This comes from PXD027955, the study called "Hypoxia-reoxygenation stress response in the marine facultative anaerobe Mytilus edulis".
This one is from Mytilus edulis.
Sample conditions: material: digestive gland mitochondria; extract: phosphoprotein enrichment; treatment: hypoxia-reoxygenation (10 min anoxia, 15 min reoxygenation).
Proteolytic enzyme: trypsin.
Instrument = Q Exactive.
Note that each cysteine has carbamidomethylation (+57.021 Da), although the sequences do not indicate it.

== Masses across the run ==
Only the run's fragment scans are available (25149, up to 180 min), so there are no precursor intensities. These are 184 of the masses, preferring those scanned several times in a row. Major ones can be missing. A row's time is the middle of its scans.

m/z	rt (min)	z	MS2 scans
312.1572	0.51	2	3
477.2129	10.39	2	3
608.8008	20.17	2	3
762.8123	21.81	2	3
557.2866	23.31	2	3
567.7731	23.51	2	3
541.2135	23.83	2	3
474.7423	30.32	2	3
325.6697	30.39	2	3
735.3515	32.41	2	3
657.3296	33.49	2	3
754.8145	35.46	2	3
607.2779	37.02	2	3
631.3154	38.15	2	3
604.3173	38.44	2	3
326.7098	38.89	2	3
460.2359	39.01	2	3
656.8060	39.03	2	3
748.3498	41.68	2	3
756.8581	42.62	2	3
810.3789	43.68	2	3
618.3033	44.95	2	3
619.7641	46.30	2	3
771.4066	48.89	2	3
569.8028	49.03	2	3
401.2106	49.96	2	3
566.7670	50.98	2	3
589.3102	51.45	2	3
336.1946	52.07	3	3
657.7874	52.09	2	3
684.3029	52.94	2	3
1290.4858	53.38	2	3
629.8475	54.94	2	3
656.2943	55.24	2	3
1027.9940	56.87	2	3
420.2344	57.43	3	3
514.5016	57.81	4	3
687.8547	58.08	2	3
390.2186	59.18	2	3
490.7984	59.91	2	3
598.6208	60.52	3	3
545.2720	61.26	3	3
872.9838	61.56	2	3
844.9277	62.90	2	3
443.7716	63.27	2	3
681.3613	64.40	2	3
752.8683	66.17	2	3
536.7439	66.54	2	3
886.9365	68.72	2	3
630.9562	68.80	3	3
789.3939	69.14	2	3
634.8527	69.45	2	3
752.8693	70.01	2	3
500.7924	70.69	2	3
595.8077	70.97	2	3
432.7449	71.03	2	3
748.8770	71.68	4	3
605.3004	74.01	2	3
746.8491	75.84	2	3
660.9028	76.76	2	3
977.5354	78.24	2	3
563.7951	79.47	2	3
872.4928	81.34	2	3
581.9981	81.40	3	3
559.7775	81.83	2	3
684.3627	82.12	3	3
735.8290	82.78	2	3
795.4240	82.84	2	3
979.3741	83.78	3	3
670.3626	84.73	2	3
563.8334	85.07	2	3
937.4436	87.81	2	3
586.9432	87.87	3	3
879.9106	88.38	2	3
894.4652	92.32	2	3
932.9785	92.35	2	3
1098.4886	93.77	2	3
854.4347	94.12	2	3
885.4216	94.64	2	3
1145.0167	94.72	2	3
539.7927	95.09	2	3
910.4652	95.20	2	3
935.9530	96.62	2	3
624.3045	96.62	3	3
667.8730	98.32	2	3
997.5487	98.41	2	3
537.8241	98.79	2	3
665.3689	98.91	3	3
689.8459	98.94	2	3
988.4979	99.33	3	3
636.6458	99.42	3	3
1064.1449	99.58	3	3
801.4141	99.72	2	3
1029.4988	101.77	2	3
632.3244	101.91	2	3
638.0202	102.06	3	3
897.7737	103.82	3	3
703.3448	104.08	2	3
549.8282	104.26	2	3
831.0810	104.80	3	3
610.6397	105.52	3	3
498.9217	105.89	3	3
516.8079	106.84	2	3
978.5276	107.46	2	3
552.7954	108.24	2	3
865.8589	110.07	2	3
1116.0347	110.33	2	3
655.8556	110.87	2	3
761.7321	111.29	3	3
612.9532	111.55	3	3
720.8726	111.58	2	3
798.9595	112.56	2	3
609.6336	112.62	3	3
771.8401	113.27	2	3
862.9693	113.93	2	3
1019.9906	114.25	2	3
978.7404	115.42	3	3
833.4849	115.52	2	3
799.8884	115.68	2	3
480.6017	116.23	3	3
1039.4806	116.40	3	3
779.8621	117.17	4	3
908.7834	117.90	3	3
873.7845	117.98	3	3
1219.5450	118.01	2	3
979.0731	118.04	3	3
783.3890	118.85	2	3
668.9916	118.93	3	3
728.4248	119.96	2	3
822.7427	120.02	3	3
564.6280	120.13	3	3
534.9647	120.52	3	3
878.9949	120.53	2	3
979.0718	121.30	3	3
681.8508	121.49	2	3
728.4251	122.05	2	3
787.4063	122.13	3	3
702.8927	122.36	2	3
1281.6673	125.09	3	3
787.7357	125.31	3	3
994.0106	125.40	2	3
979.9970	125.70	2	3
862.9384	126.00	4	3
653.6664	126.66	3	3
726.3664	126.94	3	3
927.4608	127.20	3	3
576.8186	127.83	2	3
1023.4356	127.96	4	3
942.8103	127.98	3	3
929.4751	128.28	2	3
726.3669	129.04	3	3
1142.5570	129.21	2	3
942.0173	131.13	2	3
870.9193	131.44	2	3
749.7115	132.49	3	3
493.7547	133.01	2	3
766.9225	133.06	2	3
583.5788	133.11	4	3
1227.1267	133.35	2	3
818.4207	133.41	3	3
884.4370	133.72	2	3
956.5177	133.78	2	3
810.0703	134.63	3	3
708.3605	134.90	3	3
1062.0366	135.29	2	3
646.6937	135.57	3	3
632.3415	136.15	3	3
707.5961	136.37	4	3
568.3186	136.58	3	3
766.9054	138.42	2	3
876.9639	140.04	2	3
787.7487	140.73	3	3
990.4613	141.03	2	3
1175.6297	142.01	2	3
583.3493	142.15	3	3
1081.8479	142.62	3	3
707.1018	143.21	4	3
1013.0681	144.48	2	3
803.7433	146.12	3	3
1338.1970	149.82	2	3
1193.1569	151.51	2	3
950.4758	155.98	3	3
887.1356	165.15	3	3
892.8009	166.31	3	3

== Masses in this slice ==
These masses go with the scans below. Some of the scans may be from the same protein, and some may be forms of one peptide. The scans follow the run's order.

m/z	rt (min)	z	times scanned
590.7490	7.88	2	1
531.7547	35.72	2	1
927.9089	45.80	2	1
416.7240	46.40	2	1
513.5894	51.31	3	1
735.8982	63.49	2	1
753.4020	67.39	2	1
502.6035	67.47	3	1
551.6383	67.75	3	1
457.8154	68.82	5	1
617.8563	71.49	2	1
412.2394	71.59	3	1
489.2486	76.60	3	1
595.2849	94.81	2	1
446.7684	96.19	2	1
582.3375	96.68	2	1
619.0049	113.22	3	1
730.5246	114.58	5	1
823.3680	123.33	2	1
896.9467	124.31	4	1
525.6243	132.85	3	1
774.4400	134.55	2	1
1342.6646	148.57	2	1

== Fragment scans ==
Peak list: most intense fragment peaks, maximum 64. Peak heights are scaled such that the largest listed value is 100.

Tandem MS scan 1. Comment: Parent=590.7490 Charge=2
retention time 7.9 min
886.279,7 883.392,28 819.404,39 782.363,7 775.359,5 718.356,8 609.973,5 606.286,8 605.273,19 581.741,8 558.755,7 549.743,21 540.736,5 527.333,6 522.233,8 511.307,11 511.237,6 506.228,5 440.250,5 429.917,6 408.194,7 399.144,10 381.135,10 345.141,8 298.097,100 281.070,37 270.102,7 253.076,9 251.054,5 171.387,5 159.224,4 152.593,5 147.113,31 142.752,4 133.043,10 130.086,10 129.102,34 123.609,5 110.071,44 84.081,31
Labelled peaks:
* 147.113 = y1
* 408.194 = y3
* 522.233 = y4
* 883.392 = y7
* 298.097 = b2
* 399.144 = b3
* 129.102 = y1-18
* 130.086 = y1-17
* 605.273 = y5-64
* 718.356 = y6-64
* 819.404 = y7-64
* 381.135 = b3-18
* 133.043 = a1
* 270.102 = a2
* 581.741 = precursor-18^2+
* 84.081 = immonium K-17
* 110.071 = immonium H
Interpretation: CHTIM(ox)NCTK - 0.99

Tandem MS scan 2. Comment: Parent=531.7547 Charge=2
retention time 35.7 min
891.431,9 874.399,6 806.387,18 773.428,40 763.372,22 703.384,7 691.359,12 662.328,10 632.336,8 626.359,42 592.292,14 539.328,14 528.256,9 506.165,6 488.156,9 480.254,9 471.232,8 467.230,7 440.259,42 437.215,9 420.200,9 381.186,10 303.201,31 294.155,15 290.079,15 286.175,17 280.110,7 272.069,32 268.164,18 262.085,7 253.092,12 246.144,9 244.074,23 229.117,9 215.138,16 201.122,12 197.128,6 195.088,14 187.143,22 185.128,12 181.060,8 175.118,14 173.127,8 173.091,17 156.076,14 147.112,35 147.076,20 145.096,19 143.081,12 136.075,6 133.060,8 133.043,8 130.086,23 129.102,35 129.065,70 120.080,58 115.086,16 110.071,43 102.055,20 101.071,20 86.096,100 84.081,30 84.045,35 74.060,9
Labelled peaks:
* 147.112 = y1
* 303.201 = y3
* 440.259 = y4
* 539.328 = y5
* 626.359 = y6
* 773.428 = y7
* 467.230 = y8^2+
* 290.079 = b2
* 129.102 = y1-18
* 130.086 = y1-17
* 286.175 = y3-17
* 272.069 = b2-18
* 506.165 = b4-18
* 102.055 = a1
* 262.085 = a2
* 294.155 = int VHG
* 381.186 = int SVHG
* 471.232 = int FSVH
* 84.045 = immonium E-18
* 84.081 = immonium K-17
* 110.071 = immonium H
* 120.080 = immonium F
* 133.043 = immonium C(cam)
Interpretation: ECFSVHGVK - 0.99

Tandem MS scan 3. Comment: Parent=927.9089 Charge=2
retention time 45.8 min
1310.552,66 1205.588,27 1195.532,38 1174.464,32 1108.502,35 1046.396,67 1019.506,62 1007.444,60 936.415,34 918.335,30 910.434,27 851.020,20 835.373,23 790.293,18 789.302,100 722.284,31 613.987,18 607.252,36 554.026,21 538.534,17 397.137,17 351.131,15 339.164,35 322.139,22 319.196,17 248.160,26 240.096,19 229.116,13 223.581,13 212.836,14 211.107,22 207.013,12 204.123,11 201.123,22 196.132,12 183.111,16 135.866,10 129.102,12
Labelled peaks:
* 248.160 = y2
* 607.252 = y5
* 722.284 = y6
* 835.373 = y7
* 936.415 = y8
* 1007.444 = y9
* 1108.502 = y10
* 1195.532 = y11
* 1310.552 = y12
* 229.116 = b2
* 129.102 = y1-18
* 211.107 = b2-18
* 339.164 = b3-18
* 201.123 = a2
Interpretation: EVQSTDSTATIDDEDTK - 0.99

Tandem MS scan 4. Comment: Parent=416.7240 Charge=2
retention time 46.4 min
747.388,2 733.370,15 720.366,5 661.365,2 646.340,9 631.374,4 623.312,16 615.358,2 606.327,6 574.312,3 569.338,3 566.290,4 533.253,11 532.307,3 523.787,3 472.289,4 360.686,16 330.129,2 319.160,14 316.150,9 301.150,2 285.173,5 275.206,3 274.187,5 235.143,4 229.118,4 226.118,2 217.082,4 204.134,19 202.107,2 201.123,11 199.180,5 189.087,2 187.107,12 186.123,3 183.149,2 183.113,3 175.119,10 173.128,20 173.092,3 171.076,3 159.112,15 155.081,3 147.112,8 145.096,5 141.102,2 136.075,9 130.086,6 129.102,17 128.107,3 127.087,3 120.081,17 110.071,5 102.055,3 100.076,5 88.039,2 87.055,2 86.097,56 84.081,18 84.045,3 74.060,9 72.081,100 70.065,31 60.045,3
Labelled peaks:
* 147.112 = y1
* 204.134 = y2
* 319.160 = y3
* 533.253 = y5
* 646.340 = y6
* 733.370 = y7
* 187.107 = b2
* 129.102 = y1-18
* 130.086 = y1-17
* 186.123 = y2-18
* 301.150 = y3-18
* 159.112 = a2
* 173.128 = int SL-28
* 183.113 = int SL-18
* 201.123 = int SL
* 229.118 = int LD
* 316.150 = int SLD
* 330.129 = int DVD
* 60.045 = immonium S
* 72.081 = immonium V
* 84.081 = immonium K-17
* 86.097 = immonium L/I
* 88.039 = immonium D
Interpretation: VSLDVDGK - 0.99

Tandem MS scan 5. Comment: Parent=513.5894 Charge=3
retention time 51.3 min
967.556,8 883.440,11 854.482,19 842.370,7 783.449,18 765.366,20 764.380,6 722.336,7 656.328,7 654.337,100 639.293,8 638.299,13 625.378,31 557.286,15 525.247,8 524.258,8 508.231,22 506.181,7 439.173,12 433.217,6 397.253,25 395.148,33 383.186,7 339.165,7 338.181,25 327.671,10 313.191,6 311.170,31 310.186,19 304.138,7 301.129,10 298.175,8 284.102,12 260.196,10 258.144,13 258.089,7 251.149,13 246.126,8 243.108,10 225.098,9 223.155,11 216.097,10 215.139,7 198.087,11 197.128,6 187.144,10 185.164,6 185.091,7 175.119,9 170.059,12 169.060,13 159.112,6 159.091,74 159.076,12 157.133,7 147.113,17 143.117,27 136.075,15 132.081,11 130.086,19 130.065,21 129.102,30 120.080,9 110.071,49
Labelled peaks:
* 147.113 = y1
* 260.196 = y2
* 397.253 = y3
* 557.286 = y4
* 654.337 = y5
* 327.671 = y5^2+
* 883.440 = y7
* 243.108 = b3
* 129.102 = y1-18
* 130.086 = y1-17
* 765.366 = y6-17
* 383.186 = y6-17^2+
* 433.217 = y7-18^2+
* 169.060 = b2-17
* 225.098 = b3-18
* 338.181 = b4-18
* 339.165 = b4-17
* 524.258 = b5-18
* 525.247 = b5-17
* 638.299 = b6-18
* 639.293 = b6-17
* 198.087 = int NT-18
* 216.097 = int NT
* 223.155 = int HI-28
* 251.149 = int HI
* 258.089 = int PC
* 301.129 = int WN
* 395.148 = int PCH
* 508.231 = int PCHI
* 110.071 = immonium H
* 159.091 = immonium W
Interpretation: QGGIWNTQPCHIK - 0.99

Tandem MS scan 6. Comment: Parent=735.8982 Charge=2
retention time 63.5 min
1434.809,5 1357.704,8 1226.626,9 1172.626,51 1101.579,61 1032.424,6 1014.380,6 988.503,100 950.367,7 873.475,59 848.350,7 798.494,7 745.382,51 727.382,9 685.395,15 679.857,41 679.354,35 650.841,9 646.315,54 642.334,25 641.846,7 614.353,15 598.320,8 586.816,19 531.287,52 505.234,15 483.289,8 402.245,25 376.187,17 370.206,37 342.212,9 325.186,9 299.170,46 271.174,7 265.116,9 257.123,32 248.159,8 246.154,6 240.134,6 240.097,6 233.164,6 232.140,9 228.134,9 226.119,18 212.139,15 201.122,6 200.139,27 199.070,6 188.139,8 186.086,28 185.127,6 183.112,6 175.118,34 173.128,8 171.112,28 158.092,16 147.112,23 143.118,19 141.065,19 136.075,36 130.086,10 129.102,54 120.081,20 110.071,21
Labelled peaks:
* 175.118 = y1
* 232.140 = y2
* 402.245 = y4
* 531.287 = y5
* 646.315 = y6
* 745.382 = y7
* 873.475 = y8
* 988.503 = y9
* 1101.579 = y10
* 1172.626 = y11
* 586.816 = y11^2+
* 650.841 = y12^2+
* 1357.704 = y13
* 679.354 = y13^2+
* 171.112 = b2
* 299.170 = b3
* 370.206 = b4
* 483.289 = b5
* 598.320 = b6
* 158.092 = y1-17
* 641.846 = y12-18^2+
* 642.334 = y12-17^2+
* 143.118 = a2
* 271.174 = a3
* 342.212 = a4
* 727.382 = precursor-17^2+
* 185.127 = int AL
* 186.086 = int GQ
* 228.134 = int AVG
* 257.123 = int GQA
* 679.857 = y13^2+ 13C
Interpretation: IGQALDKVDEAVGR - 0.99

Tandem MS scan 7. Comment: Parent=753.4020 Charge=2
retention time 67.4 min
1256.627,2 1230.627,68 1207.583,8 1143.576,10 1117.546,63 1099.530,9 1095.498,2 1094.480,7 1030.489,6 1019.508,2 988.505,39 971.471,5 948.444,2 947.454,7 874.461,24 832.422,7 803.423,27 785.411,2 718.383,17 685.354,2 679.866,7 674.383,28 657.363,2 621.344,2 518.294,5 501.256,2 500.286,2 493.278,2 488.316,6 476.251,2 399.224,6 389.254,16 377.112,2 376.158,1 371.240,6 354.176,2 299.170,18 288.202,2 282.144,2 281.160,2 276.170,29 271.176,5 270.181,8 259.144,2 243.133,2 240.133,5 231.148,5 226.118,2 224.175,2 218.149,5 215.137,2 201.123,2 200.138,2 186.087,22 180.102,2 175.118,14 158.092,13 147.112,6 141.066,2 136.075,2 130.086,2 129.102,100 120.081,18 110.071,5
Labelled peaks:
* 175.118 = y1
* 288.202 = y2
* 488.316 = y4
* 674.383 = y6
* 803.423 = y7
* 874.461 = y8
* 988.505 = y9
* 1117.546 = y10
* 1230.627 = y11
* 679.866 = y12^2+
* 276.170 = b2
* 389.254 = b3
* 518.294 = b4
* 832.422 = b7
* 158.092 = y1-17
* 271.176 = y2-17
* 785.411 = y7-18
* 971.471 = y9-17
* 1099.530 = y10-18
* 259.144 = b2-17
* 371.240 = b3-18
* 500.286 = b4-18
* 201.123 = int TV
* 215.137 = int IE-28
* 243.133 = int IE
* 120.081 = immonium F
Interpretation: FKIENAEGETVLR - 0.99
Probable co-eluting peptide: NAILM(ox)DNPQQFAK/2 at m/z 753.37, with y1 147.112, b2 186.087, y2 218.149, b3 299.170, y4 493.278, y6 718.383, y8 947.454, y10 1207.583

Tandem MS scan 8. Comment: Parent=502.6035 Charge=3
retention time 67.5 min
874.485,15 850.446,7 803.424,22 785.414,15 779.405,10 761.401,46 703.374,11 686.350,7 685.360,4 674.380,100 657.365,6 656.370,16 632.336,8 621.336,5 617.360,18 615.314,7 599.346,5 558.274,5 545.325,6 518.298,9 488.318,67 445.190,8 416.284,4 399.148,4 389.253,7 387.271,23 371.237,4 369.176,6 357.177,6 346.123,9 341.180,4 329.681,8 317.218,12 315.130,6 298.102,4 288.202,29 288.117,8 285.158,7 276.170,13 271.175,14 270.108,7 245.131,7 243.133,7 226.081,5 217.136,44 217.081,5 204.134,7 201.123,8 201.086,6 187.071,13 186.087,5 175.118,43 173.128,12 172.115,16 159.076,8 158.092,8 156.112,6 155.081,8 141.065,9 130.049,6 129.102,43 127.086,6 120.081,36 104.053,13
Same neutral mass as scan 7, in a different charge state and at about the same time. Shared peaks include that scan's b2, b3, b4, y1, y2, y4, y6 and y7.
Labelled peaks:
* 175.118 = y1
* 288.202 = y2
* 387.271 = y3
* 488.318 = y4
* 617.360 = y5
* 674.380 = y6
* 803.424 = y7
* 276.170 = b2
* 389.253 = b3
* 518.298 = b4
* 632.336 = b5
* 703.374 = b6
* 158.092 = y1-17
* 271.175 = y2-17
* 599.346 = y5-18
* 656.370 = y6-18
* 785.414 = y7-18
* 615.314 = b5-17
* 685.360 = b6-18
* 686.350 = b6-17
* 159.076 = int EG-28
* 173.128 = int TV-28
* 186.087 = int NA
* 187.071 = int EG
* 201.086 = int AE
* 201.123 = int TV
* 243.133 = int IE
* 270.108 = int GET-18
* 288.117 = int GET
* 315.130 = int ENA
* 357.177 = int IEN
* 120.081 = immonium F
Interpretation: FKIENAEGETVLR - 0.99

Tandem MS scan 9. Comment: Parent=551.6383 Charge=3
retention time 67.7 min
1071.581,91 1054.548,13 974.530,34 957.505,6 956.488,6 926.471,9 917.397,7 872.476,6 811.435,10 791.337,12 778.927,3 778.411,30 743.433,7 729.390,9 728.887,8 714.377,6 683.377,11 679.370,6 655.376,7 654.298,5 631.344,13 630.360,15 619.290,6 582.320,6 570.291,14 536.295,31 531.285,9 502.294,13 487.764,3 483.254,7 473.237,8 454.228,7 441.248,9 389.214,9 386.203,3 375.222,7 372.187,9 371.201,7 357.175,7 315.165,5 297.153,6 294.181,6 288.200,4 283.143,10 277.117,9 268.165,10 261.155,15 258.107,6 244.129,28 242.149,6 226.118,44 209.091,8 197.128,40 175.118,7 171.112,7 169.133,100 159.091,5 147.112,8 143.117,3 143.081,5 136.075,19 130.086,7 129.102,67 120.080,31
Labelled peaks:
* 147.112 = y1
* 261.155 = y2
* 389.214 = y3
* 502.294 = y4
* 631.344 = y5
* 778.411 = y6
* 974.530 = y8
* 487.764 = y8^2+
* 1071.581 = y9
* 536.295 = y9^2+
* 728.887 = y13^2+
* 197.128 = b2
* 268.165 = b3
* 454.228 = b5
* 582.320 = b6
* 679.370 = b7
* 129.102 = y1-18
* 130.086 = y1-17
* 244.129 = y2-17
* 371.201 = y3-18
* 372.187 = y3-17
* 957.505 = y8-17
* 1054.548 = y9-17
* 169.133 = a2
* 143.081 = int AA
* 143.117 = int VA-28
* 171.112 = int VA
* 242.149 = int LQ
* 258.107 = int AAD
* 277.117 = int FE
* 294.181 = int PPV
* 315.165 = int ADK
* 357.175 = int VAAD
* 386.203 = int AADK
* 441.248 = int PPVF
* 473.237 = int PVFE
* 570.291 = int PPVFE
* 683.377 = int PPVFEL
* 714.377 = int PVFELQ
* 120.080 = immonium F
* 729.390 = y13^2+ 13C
Interpretation: PVAADKPPVFELQNK - 0.99

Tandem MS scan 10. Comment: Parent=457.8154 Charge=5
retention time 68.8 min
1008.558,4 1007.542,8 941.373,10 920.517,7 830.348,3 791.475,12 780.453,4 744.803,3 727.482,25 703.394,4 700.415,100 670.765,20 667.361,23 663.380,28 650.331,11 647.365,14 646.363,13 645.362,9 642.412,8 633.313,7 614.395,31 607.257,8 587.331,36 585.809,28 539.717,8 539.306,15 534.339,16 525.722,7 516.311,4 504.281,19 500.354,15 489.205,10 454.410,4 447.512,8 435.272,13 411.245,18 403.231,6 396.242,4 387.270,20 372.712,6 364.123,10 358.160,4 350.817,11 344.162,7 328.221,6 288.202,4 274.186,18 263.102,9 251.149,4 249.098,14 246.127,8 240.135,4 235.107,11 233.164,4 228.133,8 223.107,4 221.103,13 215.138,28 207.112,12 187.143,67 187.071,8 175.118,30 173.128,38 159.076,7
Labelled peaks:
* 175.118 = y1
* 274.186 = y2
* 411.245 = y3
* 539.306 = y4
* 667.361 = y5
* 650.331 = y5-17
* 249.098 = b2-18
* 364.123 = b3-18
* 941.373 = b7-18
* 539.717 = b8-18^2+
* 670.765 = b10-18^2+
* 454.410 = precursor-17^5+
Interpretation: EHDYREEHFDFIQQHVR - 0.90
Probable co-eluting peptide: SLYSEKEVFIR/3 at m/z 457.58, with y2 288.202, y3 435.272, y4 534.339, y5 663.380, y6 791.475, y7 920.517

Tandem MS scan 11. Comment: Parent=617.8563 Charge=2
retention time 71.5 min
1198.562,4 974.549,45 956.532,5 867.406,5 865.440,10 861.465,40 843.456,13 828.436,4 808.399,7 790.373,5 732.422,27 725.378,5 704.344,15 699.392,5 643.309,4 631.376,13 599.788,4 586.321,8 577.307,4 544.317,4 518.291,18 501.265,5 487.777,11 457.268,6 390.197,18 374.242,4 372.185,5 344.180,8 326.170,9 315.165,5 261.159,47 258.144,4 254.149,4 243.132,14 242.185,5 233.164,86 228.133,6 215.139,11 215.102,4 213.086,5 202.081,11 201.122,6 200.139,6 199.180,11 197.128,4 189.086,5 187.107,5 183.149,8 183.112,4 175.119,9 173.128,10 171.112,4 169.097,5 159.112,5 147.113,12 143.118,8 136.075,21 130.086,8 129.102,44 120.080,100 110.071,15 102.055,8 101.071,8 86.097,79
Labelled peaks:
* 147.113 = y1
* 390.197 = y3
* 518.291 = y4
* 631.376 = y5
* 732.422 = y6
* 861.465 = y7
* 974.549 = y8
* 487.777 = y8^2+
* 544.317 = y9^2+
* 261.159 = b2
* 374.242 = b3
* 129.102 = y1-18
* 130.086 = y1-17
* 258.144 = y2-18
* 372.185 = y3-18
* 501.265 = y4-17
* 843.456 = y7-18
* 956.532 = y8-18
* 586.321 = b5-18
* 233.164 = a2
* 197.128 = int TL-18
* 215.139 = int TL
* 242.185 = int LK
* 243.132 = int IE
* 326.170 = int IET-18
* 344.180 = int IET
* 86.097 = immonium L/I
* 102.055 = immonium E
* 120.080 = immonium F
Interpretation: FLIETLKNEK - 0.99

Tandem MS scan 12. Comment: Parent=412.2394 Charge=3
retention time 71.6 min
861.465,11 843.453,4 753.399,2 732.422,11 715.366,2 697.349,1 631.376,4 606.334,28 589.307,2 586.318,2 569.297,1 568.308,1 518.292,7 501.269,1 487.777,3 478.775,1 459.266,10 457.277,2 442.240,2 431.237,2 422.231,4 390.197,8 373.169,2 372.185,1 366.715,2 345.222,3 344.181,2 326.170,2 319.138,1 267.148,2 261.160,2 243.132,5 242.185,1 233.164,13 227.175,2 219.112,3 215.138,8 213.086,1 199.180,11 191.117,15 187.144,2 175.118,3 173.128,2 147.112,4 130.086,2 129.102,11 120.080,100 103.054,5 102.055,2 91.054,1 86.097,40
The same neutral mass as scan 11, at another charge and at about the same time. The peaks in common include that scan's b2, y1, y3, y4, y5, y6, y7 and y8^2+.
Labelled peaks:
* 147.112 = y1
* 390.197 = y3
* 518.292 = y4
* 631.376 = y5
* 732.422 = y6
* 366.715 = y6^2+
* 861.465 = y7
* 431.237 = y7^2+
* 487.777 = y8^2+
* 261.160 = b2
* 129.102 = y1-18
* 130.086 = y1-17
* 372.185 = y3-18
* 373.169 = y3-17
* 501.269 = y4-17
* 843.453 = y7-18
* 422.231 = y7-18^2+
* 478.775 = y8-18^2+
* 586.318 = b5-18
* 233.164 = a2
* 187.144 = int TL-28
* 199.180 = int LI-28
* 215.138 = int TL
* 227.175 = int LI
* 242.185 = int LK
* 243.132 = int IE
* 326.170 = int IET-18
* 344.181 = int IET
* 457.277 = int TLKN
* 86.097 = immonium L/I
* 102.055 = immonium E
* 120.080 = immonium F
Interpretation: FLIETLKNEK - 0.99

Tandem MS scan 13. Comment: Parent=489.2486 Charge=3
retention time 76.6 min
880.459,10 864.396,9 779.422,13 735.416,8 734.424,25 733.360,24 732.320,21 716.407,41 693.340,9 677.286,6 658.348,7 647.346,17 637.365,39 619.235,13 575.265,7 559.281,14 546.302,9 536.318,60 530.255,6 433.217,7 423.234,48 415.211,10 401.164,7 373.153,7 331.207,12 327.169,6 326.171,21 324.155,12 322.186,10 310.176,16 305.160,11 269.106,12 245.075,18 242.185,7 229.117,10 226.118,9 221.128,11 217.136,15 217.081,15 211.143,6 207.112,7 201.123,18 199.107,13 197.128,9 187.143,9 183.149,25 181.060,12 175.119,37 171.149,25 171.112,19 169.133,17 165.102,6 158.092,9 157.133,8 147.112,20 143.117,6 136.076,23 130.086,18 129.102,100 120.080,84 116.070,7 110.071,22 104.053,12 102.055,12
Labelled peaks:
* 175.119 = y1
* 322.186 = y2
* 423.234 = y3
* 536.318 = y4
* 637.365 = y5
* 734.424 = y6
* 242.185 = b2
* 732.320 = b6
* 158.092 = y1-17
* 305.160 = y2-17
* 716.407 = y6-18
* 102.055 = immonium E
* 104.053 = immonium M
* 120.080 = immonium F
Interpretation: IKDEMDPTLTFR - 0.98

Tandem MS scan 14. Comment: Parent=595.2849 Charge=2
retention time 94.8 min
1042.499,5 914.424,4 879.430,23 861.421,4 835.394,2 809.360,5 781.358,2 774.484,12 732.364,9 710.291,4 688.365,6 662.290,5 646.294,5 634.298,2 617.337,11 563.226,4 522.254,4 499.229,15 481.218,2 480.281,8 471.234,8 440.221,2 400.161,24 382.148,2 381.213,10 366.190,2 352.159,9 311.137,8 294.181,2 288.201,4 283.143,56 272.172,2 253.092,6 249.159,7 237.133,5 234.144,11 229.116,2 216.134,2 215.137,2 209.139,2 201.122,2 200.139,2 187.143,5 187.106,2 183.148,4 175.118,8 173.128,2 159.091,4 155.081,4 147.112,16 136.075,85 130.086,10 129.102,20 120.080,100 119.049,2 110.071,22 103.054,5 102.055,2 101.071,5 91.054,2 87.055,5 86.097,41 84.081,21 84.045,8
Labelled peaks:
* 147.112 = y1
* 234.144 = y2
* 381.213 = y3
* 480.281 = y4
* 617.337 = y5
* 732.364 = y6
* 879.430 = y7
* 440.221 = y7^2+
* 1042.499 = y8
* 311.137 = b2
* 710.291 = b5
* 809.360 = b6
* 129.102 = y1-18
* 130.086 = y1-17
* 216.134 = y2-18
* 861.421 = y7-18
* 283.143 = a2
* 209.139 = int HV-28
* 237.133 = int HV
* 253.092 = int DH
* 352.159 = int DHV
* 400.161 = int FDH
* 471.234 = int HVFS
* 499.229 = int FDHV
* 563.226 = int YFDH
* 84.081 = immonium K-17
* 110.071 = immonium H
* 120.080 = immonium F
* 136.075 = immonium Y
Interpretation: FYFDHVFSK - 0.99

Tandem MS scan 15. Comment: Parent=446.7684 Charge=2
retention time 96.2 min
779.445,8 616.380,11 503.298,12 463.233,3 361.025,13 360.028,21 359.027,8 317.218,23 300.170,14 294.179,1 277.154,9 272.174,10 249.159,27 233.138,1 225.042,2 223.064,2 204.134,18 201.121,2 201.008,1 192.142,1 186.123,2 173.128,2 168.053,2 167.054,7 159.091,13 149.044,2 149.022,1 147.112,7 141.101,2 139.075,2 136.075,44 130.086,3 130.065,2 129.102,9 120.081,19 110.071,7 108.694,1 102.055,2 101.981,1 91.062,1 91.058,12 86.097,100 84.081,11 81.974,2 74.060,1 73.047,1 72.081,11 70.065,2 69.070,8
Labelled peaks:
* 147.112 = y1
* 204.134 = y2
* 317.218 = y3
* 503.298 = y4
* 616.380 = y5
* 779.445 = y6
* 277.154 = b2
* 129.102 = y1-18
* 130.086 = y1-17
* 186.123 = y2-18
* 249.159 = a2
* 272.174 = int LW-28
* 300.170 = int LW
* 463.233 = int YLW
* 84.081 = immonium K-17
* 86.097 = immonium L/I
* 136.075 = immonium Y
* 159.091 = immonium W
Interpretation: IYLWLGK - 0.99

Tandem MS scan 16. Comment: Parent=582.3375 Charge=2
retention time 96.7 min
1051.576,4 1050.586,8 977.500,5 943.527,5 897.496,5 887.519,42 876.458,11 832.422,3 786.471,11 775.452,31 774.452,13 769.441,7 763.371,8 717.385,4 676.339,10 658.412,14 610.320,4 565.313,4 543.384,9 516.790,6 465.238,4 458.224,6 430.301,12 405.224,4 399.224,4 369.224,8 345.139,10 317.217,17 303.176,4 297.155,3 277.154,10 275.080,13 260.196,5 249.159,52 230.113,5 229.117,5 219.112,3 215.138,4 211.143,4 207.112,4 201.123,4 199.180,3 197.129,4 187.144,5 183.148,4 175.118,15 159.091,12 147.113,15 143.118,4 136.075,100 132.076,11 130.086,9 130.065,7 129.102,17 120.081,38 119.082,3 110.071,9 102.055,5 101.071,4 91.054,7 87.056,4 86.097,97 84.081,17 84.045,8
Labelled peaks:
* 147.113 = y1
* 260.196 = y2
* 317.217 = y3
* 430.301 = y4
* 543.384 = y5
* 658.412 = y6
* 786.471 = y7
* 887.519 = y8
* 1050.586 = y9
* 277.154 = b2
* 129.102 = y1-18
* 130.086 = y1-17
* 769.441 = y7-17
* 516.790 = y9-18^2+
* 249.159 = a2
* 201.123 = int DL-28
* 229.117 = int DL
* 230.113 = int TQ
* 345.139 = int TQD
* 399.224 = int DLLG
* 458.224 = int TQDL
* 84.045 = immonium Q-17
* 84.081 = immonium K-17
* 86.097 = immonium L/I
* 101.071 = immonium Q
* 136.075 = immonium Y
Interpretation: LYTQDLLGLK - 0.99

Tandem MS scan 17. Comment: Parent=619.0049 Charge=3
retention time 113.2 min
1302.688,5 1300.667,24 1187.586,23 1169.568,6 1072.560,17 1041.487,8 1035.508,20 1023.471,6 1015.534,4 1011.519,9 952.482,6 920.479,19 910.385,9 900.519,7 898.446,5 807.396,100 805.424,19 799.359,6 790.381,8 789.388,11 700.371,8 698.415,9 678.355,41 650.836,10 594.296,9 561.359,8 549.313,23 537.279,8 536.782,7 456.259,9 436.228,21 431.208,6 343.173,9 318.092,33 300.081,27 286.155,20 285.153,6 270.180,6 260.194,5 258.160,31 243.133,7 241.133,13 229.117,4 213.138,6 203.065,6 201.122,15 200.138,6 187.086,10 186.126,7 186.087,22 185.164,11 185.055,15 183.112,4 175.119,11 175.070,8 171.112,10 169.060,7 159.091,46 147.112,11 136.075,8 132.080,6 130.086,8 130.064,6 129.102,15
Labelled peaks:
* 147.112 = y1
* 260.194 = y2
* 561.359 = y5
* 698.415 = y6
* 900.519 = y8
* 1015.534 = y9
* 1072.560 = y10
* 536.782 = y10^2+
* 1187.586 = y11
* 594.296 = y11^2+
* 1300.667 = y12
* 650.836 = y12^2+
* 700.371 = y13^2+
* 171.112 = b2
* 270.180 = b3
* 456.259 = b4
* 129.102 = y1-18
* 130.086 = y1-17
* 1169.568 = y11-18
* 789.388 = b15-18^2+
* 343.173 = int GVW
* 159.091 = immonium W
* 537.279 = y10^2+ 13C
Interpretation: LGVWVLDGDTTHTSLLK - 0.99

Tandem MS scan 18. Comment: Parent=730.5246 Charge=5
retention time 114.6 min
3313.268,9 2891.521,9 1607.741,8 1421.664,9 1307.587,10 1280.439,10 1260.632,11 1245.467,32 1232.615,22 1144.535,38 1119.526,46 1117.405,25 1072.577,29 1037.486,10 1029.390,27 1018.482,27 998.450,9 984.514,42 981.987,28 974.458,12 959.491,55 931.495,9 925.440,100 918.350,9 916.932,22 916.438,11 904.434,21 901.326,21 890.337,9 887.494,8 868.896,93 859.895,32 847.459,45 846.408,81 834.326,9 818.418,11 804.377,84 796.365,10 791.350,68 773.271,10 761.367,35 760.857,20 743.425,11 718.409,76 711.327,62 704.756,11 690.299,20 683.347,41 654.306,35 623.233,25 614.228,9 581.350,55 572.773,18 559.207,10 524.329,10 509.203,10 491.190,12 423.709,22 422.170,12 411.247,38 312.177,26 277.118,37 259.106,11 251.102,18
Labelled peaks:
* 312.177 = y2
* 411.247 = y3
* 524.329 = y4
* 581.350 = y5
* 718.409 = y6
* 847.459 = y7
* 984.514 = y8
* 1144.535 = y9
* 572.773 = y9^2+
* 1307.587 = y10
* 654.306 = y10^2+
* 1421.664 = y11
* 711.327 = y11^2+
* 760.857 = y12^2+
* 1607.741 = y13
* 804.377 = y13^2+
* 868.896 = y14^2+
* 925.440 = y15^2+
* 981.987 = y16^2+
* 277.118 = b2
* 859.895 = y14-18^2+
* 916.438 = y15-18^2+
* 916.932 = y15-17^2+
* 1037.486 = y17-17^2+
* 259.106 = b2-18
* 422.170 = b3-18
* 509.203 = b4-18
* 251.102 = int YS
Interpretation: EFYSEADASHCMQQILESVNYCHEHGIVHR at M+2 - 0.95

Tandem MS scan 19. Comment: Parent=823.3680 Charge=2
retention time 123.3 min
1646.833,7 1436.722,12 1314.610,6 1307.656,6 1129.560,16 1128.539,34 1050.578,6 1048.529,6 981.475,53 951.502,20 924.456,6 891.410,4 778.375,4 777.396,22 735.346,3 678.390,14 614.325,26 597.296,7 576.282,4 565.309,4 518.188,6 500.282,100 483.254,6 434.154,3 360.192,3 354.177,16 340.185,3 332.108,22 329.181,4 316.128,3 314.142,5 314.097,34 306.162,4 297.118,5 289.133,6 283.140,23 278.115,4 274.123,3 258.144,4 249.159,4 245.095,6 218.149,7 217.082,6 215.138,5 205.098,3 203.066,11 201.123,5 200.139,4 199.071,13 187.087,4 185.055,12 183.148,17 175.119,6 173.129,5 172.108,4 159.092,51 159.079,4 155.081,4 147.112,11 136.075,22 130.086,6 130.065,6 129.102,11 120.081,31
Labelled peaks:
* 147.112 = y1
* 218.149 = y2
* 500.282 = y5
* 614.325 = y6
* 777.396 = y7
* 924.456 = y8
* 981.475 = y9
* 1128.539 = y10
* 1314.610 = y11
* 203.066 = b2
* 332.108 = b3
* 518.188 = b4
* 129.102 = y1-18
* 130.086 = y1-17
* 200.139 = y2-18
* 201.123 = y2-17
* 329.181 = y3-17
* 483.254 = y5-17
* 597.296 = y6-17
* 185.055 = b2-18
* 314.097 = b3-18
* 155.081 = int PG
* 199.071 = int SE-18
* 205.098 = int FG
* 217.082 = int SE
* 278.115 = int YN
* 283.140 = int PGQ
* 316.128 = int EW
* 354.177 = int PGQA
* 120.081 = immonium F
* 136.075 = immonium Y
* 159.092 = immonium W
Interpretation: DSEWFGFYNPGQAK - 0.99

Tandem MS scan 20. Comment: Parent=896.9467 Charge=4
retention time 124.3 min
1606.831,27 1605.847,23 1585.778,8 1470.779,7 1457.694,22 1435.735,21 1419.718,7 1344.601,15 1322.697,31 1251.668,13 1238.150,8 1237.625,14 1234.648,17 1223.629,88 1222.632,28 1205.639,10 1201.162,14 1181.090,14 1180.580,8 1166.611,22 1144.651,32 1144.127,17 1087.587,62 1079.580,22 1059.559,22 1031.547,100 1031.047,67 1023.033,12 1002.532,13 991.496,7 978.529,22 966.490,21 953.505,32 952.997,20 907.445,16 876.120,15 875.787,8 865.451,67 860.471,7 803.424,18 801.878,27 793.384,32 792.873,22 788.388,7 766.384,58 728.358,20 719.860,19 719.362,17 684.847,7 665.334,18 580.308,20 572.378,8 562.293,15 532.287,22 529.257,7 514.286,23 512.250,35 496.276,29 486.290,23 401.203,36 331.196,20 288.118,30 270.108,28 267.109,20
Labelled peaks:
* 665.334 = y5
* 766.384 = y6
* 865.451 = y7
* 978.529 = y8
* 1079.580 = y9
* 1166.611 = y10
* 1223.629 = y11
* 1322.697 = y12
* 267.109 = b2
* 580.308 = b5
* 684.847 = b13^2+
* 728.358 = b14^2+
* 801.878 = b15^2+
* 1180.580 = b21^2+
* 1205.639 = y11-18
* 562.293 = b5-18
* 1222.632 = b11-18
* 719.362 = b14-18^2+
* 719.860 = b14-17^2+
* 792.873 = b15-18^2+
* 512.250 = int PLWD
* 1181.090 = b21^2+ 13C
Interpretation: EHTLVKPYQGSGASM(ox)PLWDFVGSTLVTNNYVR at M+2 - 0.90

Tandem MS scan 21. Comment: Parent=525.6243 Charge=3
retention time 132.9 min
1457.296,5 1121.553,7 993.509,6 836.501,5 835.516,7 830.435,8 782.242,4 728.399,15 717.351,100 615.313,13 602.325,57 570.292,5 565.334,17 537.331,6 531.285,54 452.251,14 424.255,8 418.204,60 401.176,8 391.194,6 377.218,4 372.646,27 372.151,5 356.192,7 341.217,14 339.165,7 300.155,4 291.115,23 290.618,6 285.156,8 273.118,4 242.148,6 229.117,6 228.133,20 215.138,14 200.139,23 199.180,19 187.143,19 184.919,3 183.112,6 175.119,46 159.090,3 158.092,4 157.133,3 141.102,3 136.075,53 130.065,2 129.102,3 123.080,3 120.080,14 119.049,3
Labelled peaks:
* 175.119 = y1
* 418.204 = y3
* 531.285 = y4
* 602.325 = y5
* 717.351 = y6
* 830.435 = y7
* 1121.553 = y10
* 341.217 = b3
* 158.092 = y1-17
* 273.118 = y2-17
* 401.176 = y3-17
* 565.334 = b6-17
* 728.399 = b7-17
* 199.180 = a2
* 200.139 = int LN-28
* 228.133 = int LN
* 229.117 = int ID
* 242.148 = int IQ
* 285.156 = int NLG
* 300.155 = int IDA
* 356.192 = int NLGA
* 136.075 = immonium Y
Interpretation: LLNLGAYIDAIQDR - 0.98

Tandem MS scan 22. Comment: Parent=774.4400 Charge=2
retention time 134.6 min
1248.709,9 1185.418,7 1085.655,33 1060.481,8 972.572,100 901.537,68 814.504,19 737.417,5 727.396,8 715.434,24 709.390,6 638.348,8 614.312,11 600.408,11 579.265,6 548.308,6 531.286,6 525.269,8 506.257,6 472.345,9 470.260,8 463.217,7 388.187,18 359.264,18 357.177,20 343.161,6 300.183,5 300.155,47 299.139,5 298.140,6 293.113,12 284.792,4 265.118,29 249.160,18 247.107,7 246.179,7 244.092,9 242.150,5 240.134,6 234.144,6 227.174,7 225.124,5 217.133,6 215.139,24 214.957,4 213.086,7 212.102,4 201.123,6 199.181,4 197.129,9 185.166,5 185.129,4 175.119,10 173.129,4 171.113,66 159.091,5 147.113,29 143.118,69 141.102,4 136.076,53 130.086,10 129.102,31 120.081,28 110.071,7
Labelled peaks:
* 147.113 = y1
* 246.179 = y2
* 359.264 = y3
* 472.345 = y4
* 600.408 = y5
* 715.434 = y6
* 814.504 = y7
* 901.537 = y8
* 972.572 = y9
* 1085.655 = y10
* 1248.709 = y11
* 171.113 = b2
* 300.155 = b3
* 463.217 = b4
* 129.102 = y1-18
* 130.086 = y1-17
* 737.417 = y13-17^2+
* 143.118 = a2
* 185.129 = int LA
* 199.181 = int LL-28
* 227.174 = int LL
* 242.150 = int QL
* 244.092 = int DQ
* 265.118 = int EY-28
* 293.113 = int EY
* 343.161 = int VDQ
* 357.177 = int DQL
* 470.260 = int DQLL
* 136.076 = immonium Y
Interpretation: GLEYLASVDQLLVK - 0.99

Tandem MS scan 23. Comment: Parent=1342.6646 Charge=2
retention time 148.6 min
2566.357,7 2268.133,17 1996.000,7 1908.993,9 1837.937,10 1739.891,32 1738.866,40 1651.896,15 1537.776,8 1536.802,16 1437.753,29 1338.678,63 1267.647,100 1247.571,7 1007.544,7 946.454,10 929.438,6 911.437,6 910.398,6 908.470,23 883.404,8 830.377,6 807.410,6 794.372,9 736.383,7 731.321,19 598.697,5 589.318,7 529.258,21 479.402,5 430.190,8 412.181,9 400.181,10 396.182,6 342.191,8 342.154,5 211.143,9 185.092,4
Labelled peaks:
* 589.318 = y5
* 736.383 = y6
* 807.410 = y7
* 908.470 = y8
* 1007.544 = y9
* 1267.647 = y11
* 1338.678 = y12
* 1437.753 = y13
* 1536.802 = y14
* 1738.866 = y16
* 1837.937 = y17
* 1908.993 = y18
* 1996.000 = y19
* 946.454 = b11
* 1247.571 = b14
* 400.181 = b5-18
* 185.092 = int PS
* 430.190 = int PSSSA
* 529.258 = int PSSSAV
Interpretation: TGTSAPSSSAVSDVVAPYVTAFDDLVK - 0.99

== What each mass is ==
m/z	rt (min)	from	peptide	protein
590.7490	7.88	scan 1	CHTIM(ox)NCTK	Succinate dehydrogenase [ubiquinone] iron-sulfur subunit, mitochondrial (A0A8S3QA39)
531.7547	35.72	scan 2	ECFSVHGVK	LMAN2 (A0A8S3SWR3)
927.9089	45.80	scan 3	EVQSTDSTATIDDEDTK	calcium/calmodulin-dependent protein kinase (A0A8S3SJZ9)
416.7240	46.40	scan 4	VSLDVDGK	LMAN2 (A0A8S3SWR3)
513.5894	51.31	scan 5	QGGIWNTQPCHIK	LMAN2 (A0A8S3SWR3)
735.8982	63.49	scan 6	IGQALDKVDEAVGR	ENPP1_3 (A0A8S3QI48)
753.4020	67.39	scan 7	FKIENAEGETVLR	Phospholipid scramblase (A0A8S3U0V9)
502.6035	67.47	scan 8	FKIENAEGETVLR	Phospholipid scramblase (A0A8S3U0V9)
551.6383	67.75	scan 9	PVAADKPPVFELQNK	CAP1_2 (A0A8S3SJS5)
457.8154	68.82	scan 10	EHDYREEHFDFIQQHVR	Dynein light intermediate chain (A0A8S3RSU2)
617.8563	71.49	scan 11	FLIETLKNEK	Uncharacterized protein (A0A8S3UQH6)
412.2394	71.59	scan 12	FLIETLKNEK	Uncharacterized protein (A0A8S3UQH6)
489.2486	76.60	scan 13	IKDEMDPTLTFR	Succinate dehydrogenase [ubiquinone] iron-sulfur subunit, mitochondrial (A0A8S3QA39)
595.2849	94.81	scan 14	FYFDHVFSK	calcium/calmodulin-dependent protein kinase (A0A8S3SJZ9)
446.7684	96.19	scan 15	IYLWLGK	Actin-modulator (A0A8S3QUF2)
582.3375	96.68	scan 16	LYTQDLLGLK	Palmitoyl-protein thioesterase 1 (A0A8S3RSR1)
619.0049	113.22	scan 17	LGVWVLDGDTTHTSLLK	Dynein light intermediate chain (A0A8S3RSU2)
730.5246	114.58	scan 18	EFYSEADASHCMQQILESVNYCHEHGIVHR at M+2	calcium/calmodulin-dependent protein kinase (A0A8S3SJZ9)
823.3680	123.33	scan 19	DSEWFGFYNPGQAK	Palmitoyl-protein thioesterase 1 (A0A8S3RSR1)
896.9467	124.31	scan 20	EHTLVKPYQGSGASM(ox)PLWDFVGSTLVTNNYVR at M+2	LMAN2 (A0A8S3SWR3)
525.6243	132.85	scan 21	LLNLGAYIDAIQDR	Palmitoyl-protein thioesterase 1 (A0A8S3RSR1)
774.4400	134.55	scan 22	GLEYLASVDQLLVK	Phospholipid scramblase (A0A8S3U0V9)
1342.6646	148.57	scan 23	TGTSAPSSSAVSDVVAPYVTAFDDLVK	CAP1_2 (A0A8S3SJS5)

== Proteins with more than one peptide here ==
- Scans 1 and 13: 2 peptides of Succinate dehydrogenase [ubiquinone] iron-sulfur subunit, mitochondrial (MEDL_6091, A0A8S3QA39). These scans cover residues 77-88 and 243-251 of its 282 residues.
- Scans 2, 4, 5 and 20: 4 peptides of LMAN2 (MEDL_34638, A0A8S3SWR3). These scans cover residues 38-69, 78-90, 206-213 and 218-226 of its 333 residues.
- Scans 3, 14 and 18: 3 peptides of calcium/calmodulin-dependent protein kinase (MEDL_34569, A0A8S3SJZ9). These scans cover residues 41-70, 264-280 and 355-363 of its 570 residues.
- Scans 7, 8 and 22: 2 peptides of Phospholipid scramblase (MEDL_49579, A0A8S3U0V9). These scans cover residues 45-58 and 164-176 of its 302 residues.
- Scans 9 and 23: 2 peptides of CAP1_2 (MEDL_35363, A0A8S3SJS5). These scans cover residues 708-734 and 1006-1020 of its 1167 residues.
- Scans 10 and 17: 2 peptides of Dynein light intermediate chain (MEDL_25344, A0A8S3RSU2). These scans cover residues 95-111 and 240-256 of its 485 residues.
- Scans 16, 19 and 21: 3 peptides of Palmitoyl-protein thioesterase 1 (MEDL_26244, A0A8S3RSR1). These scans cover residues 158-171, 232-245 and 255-264 of its 299 residues.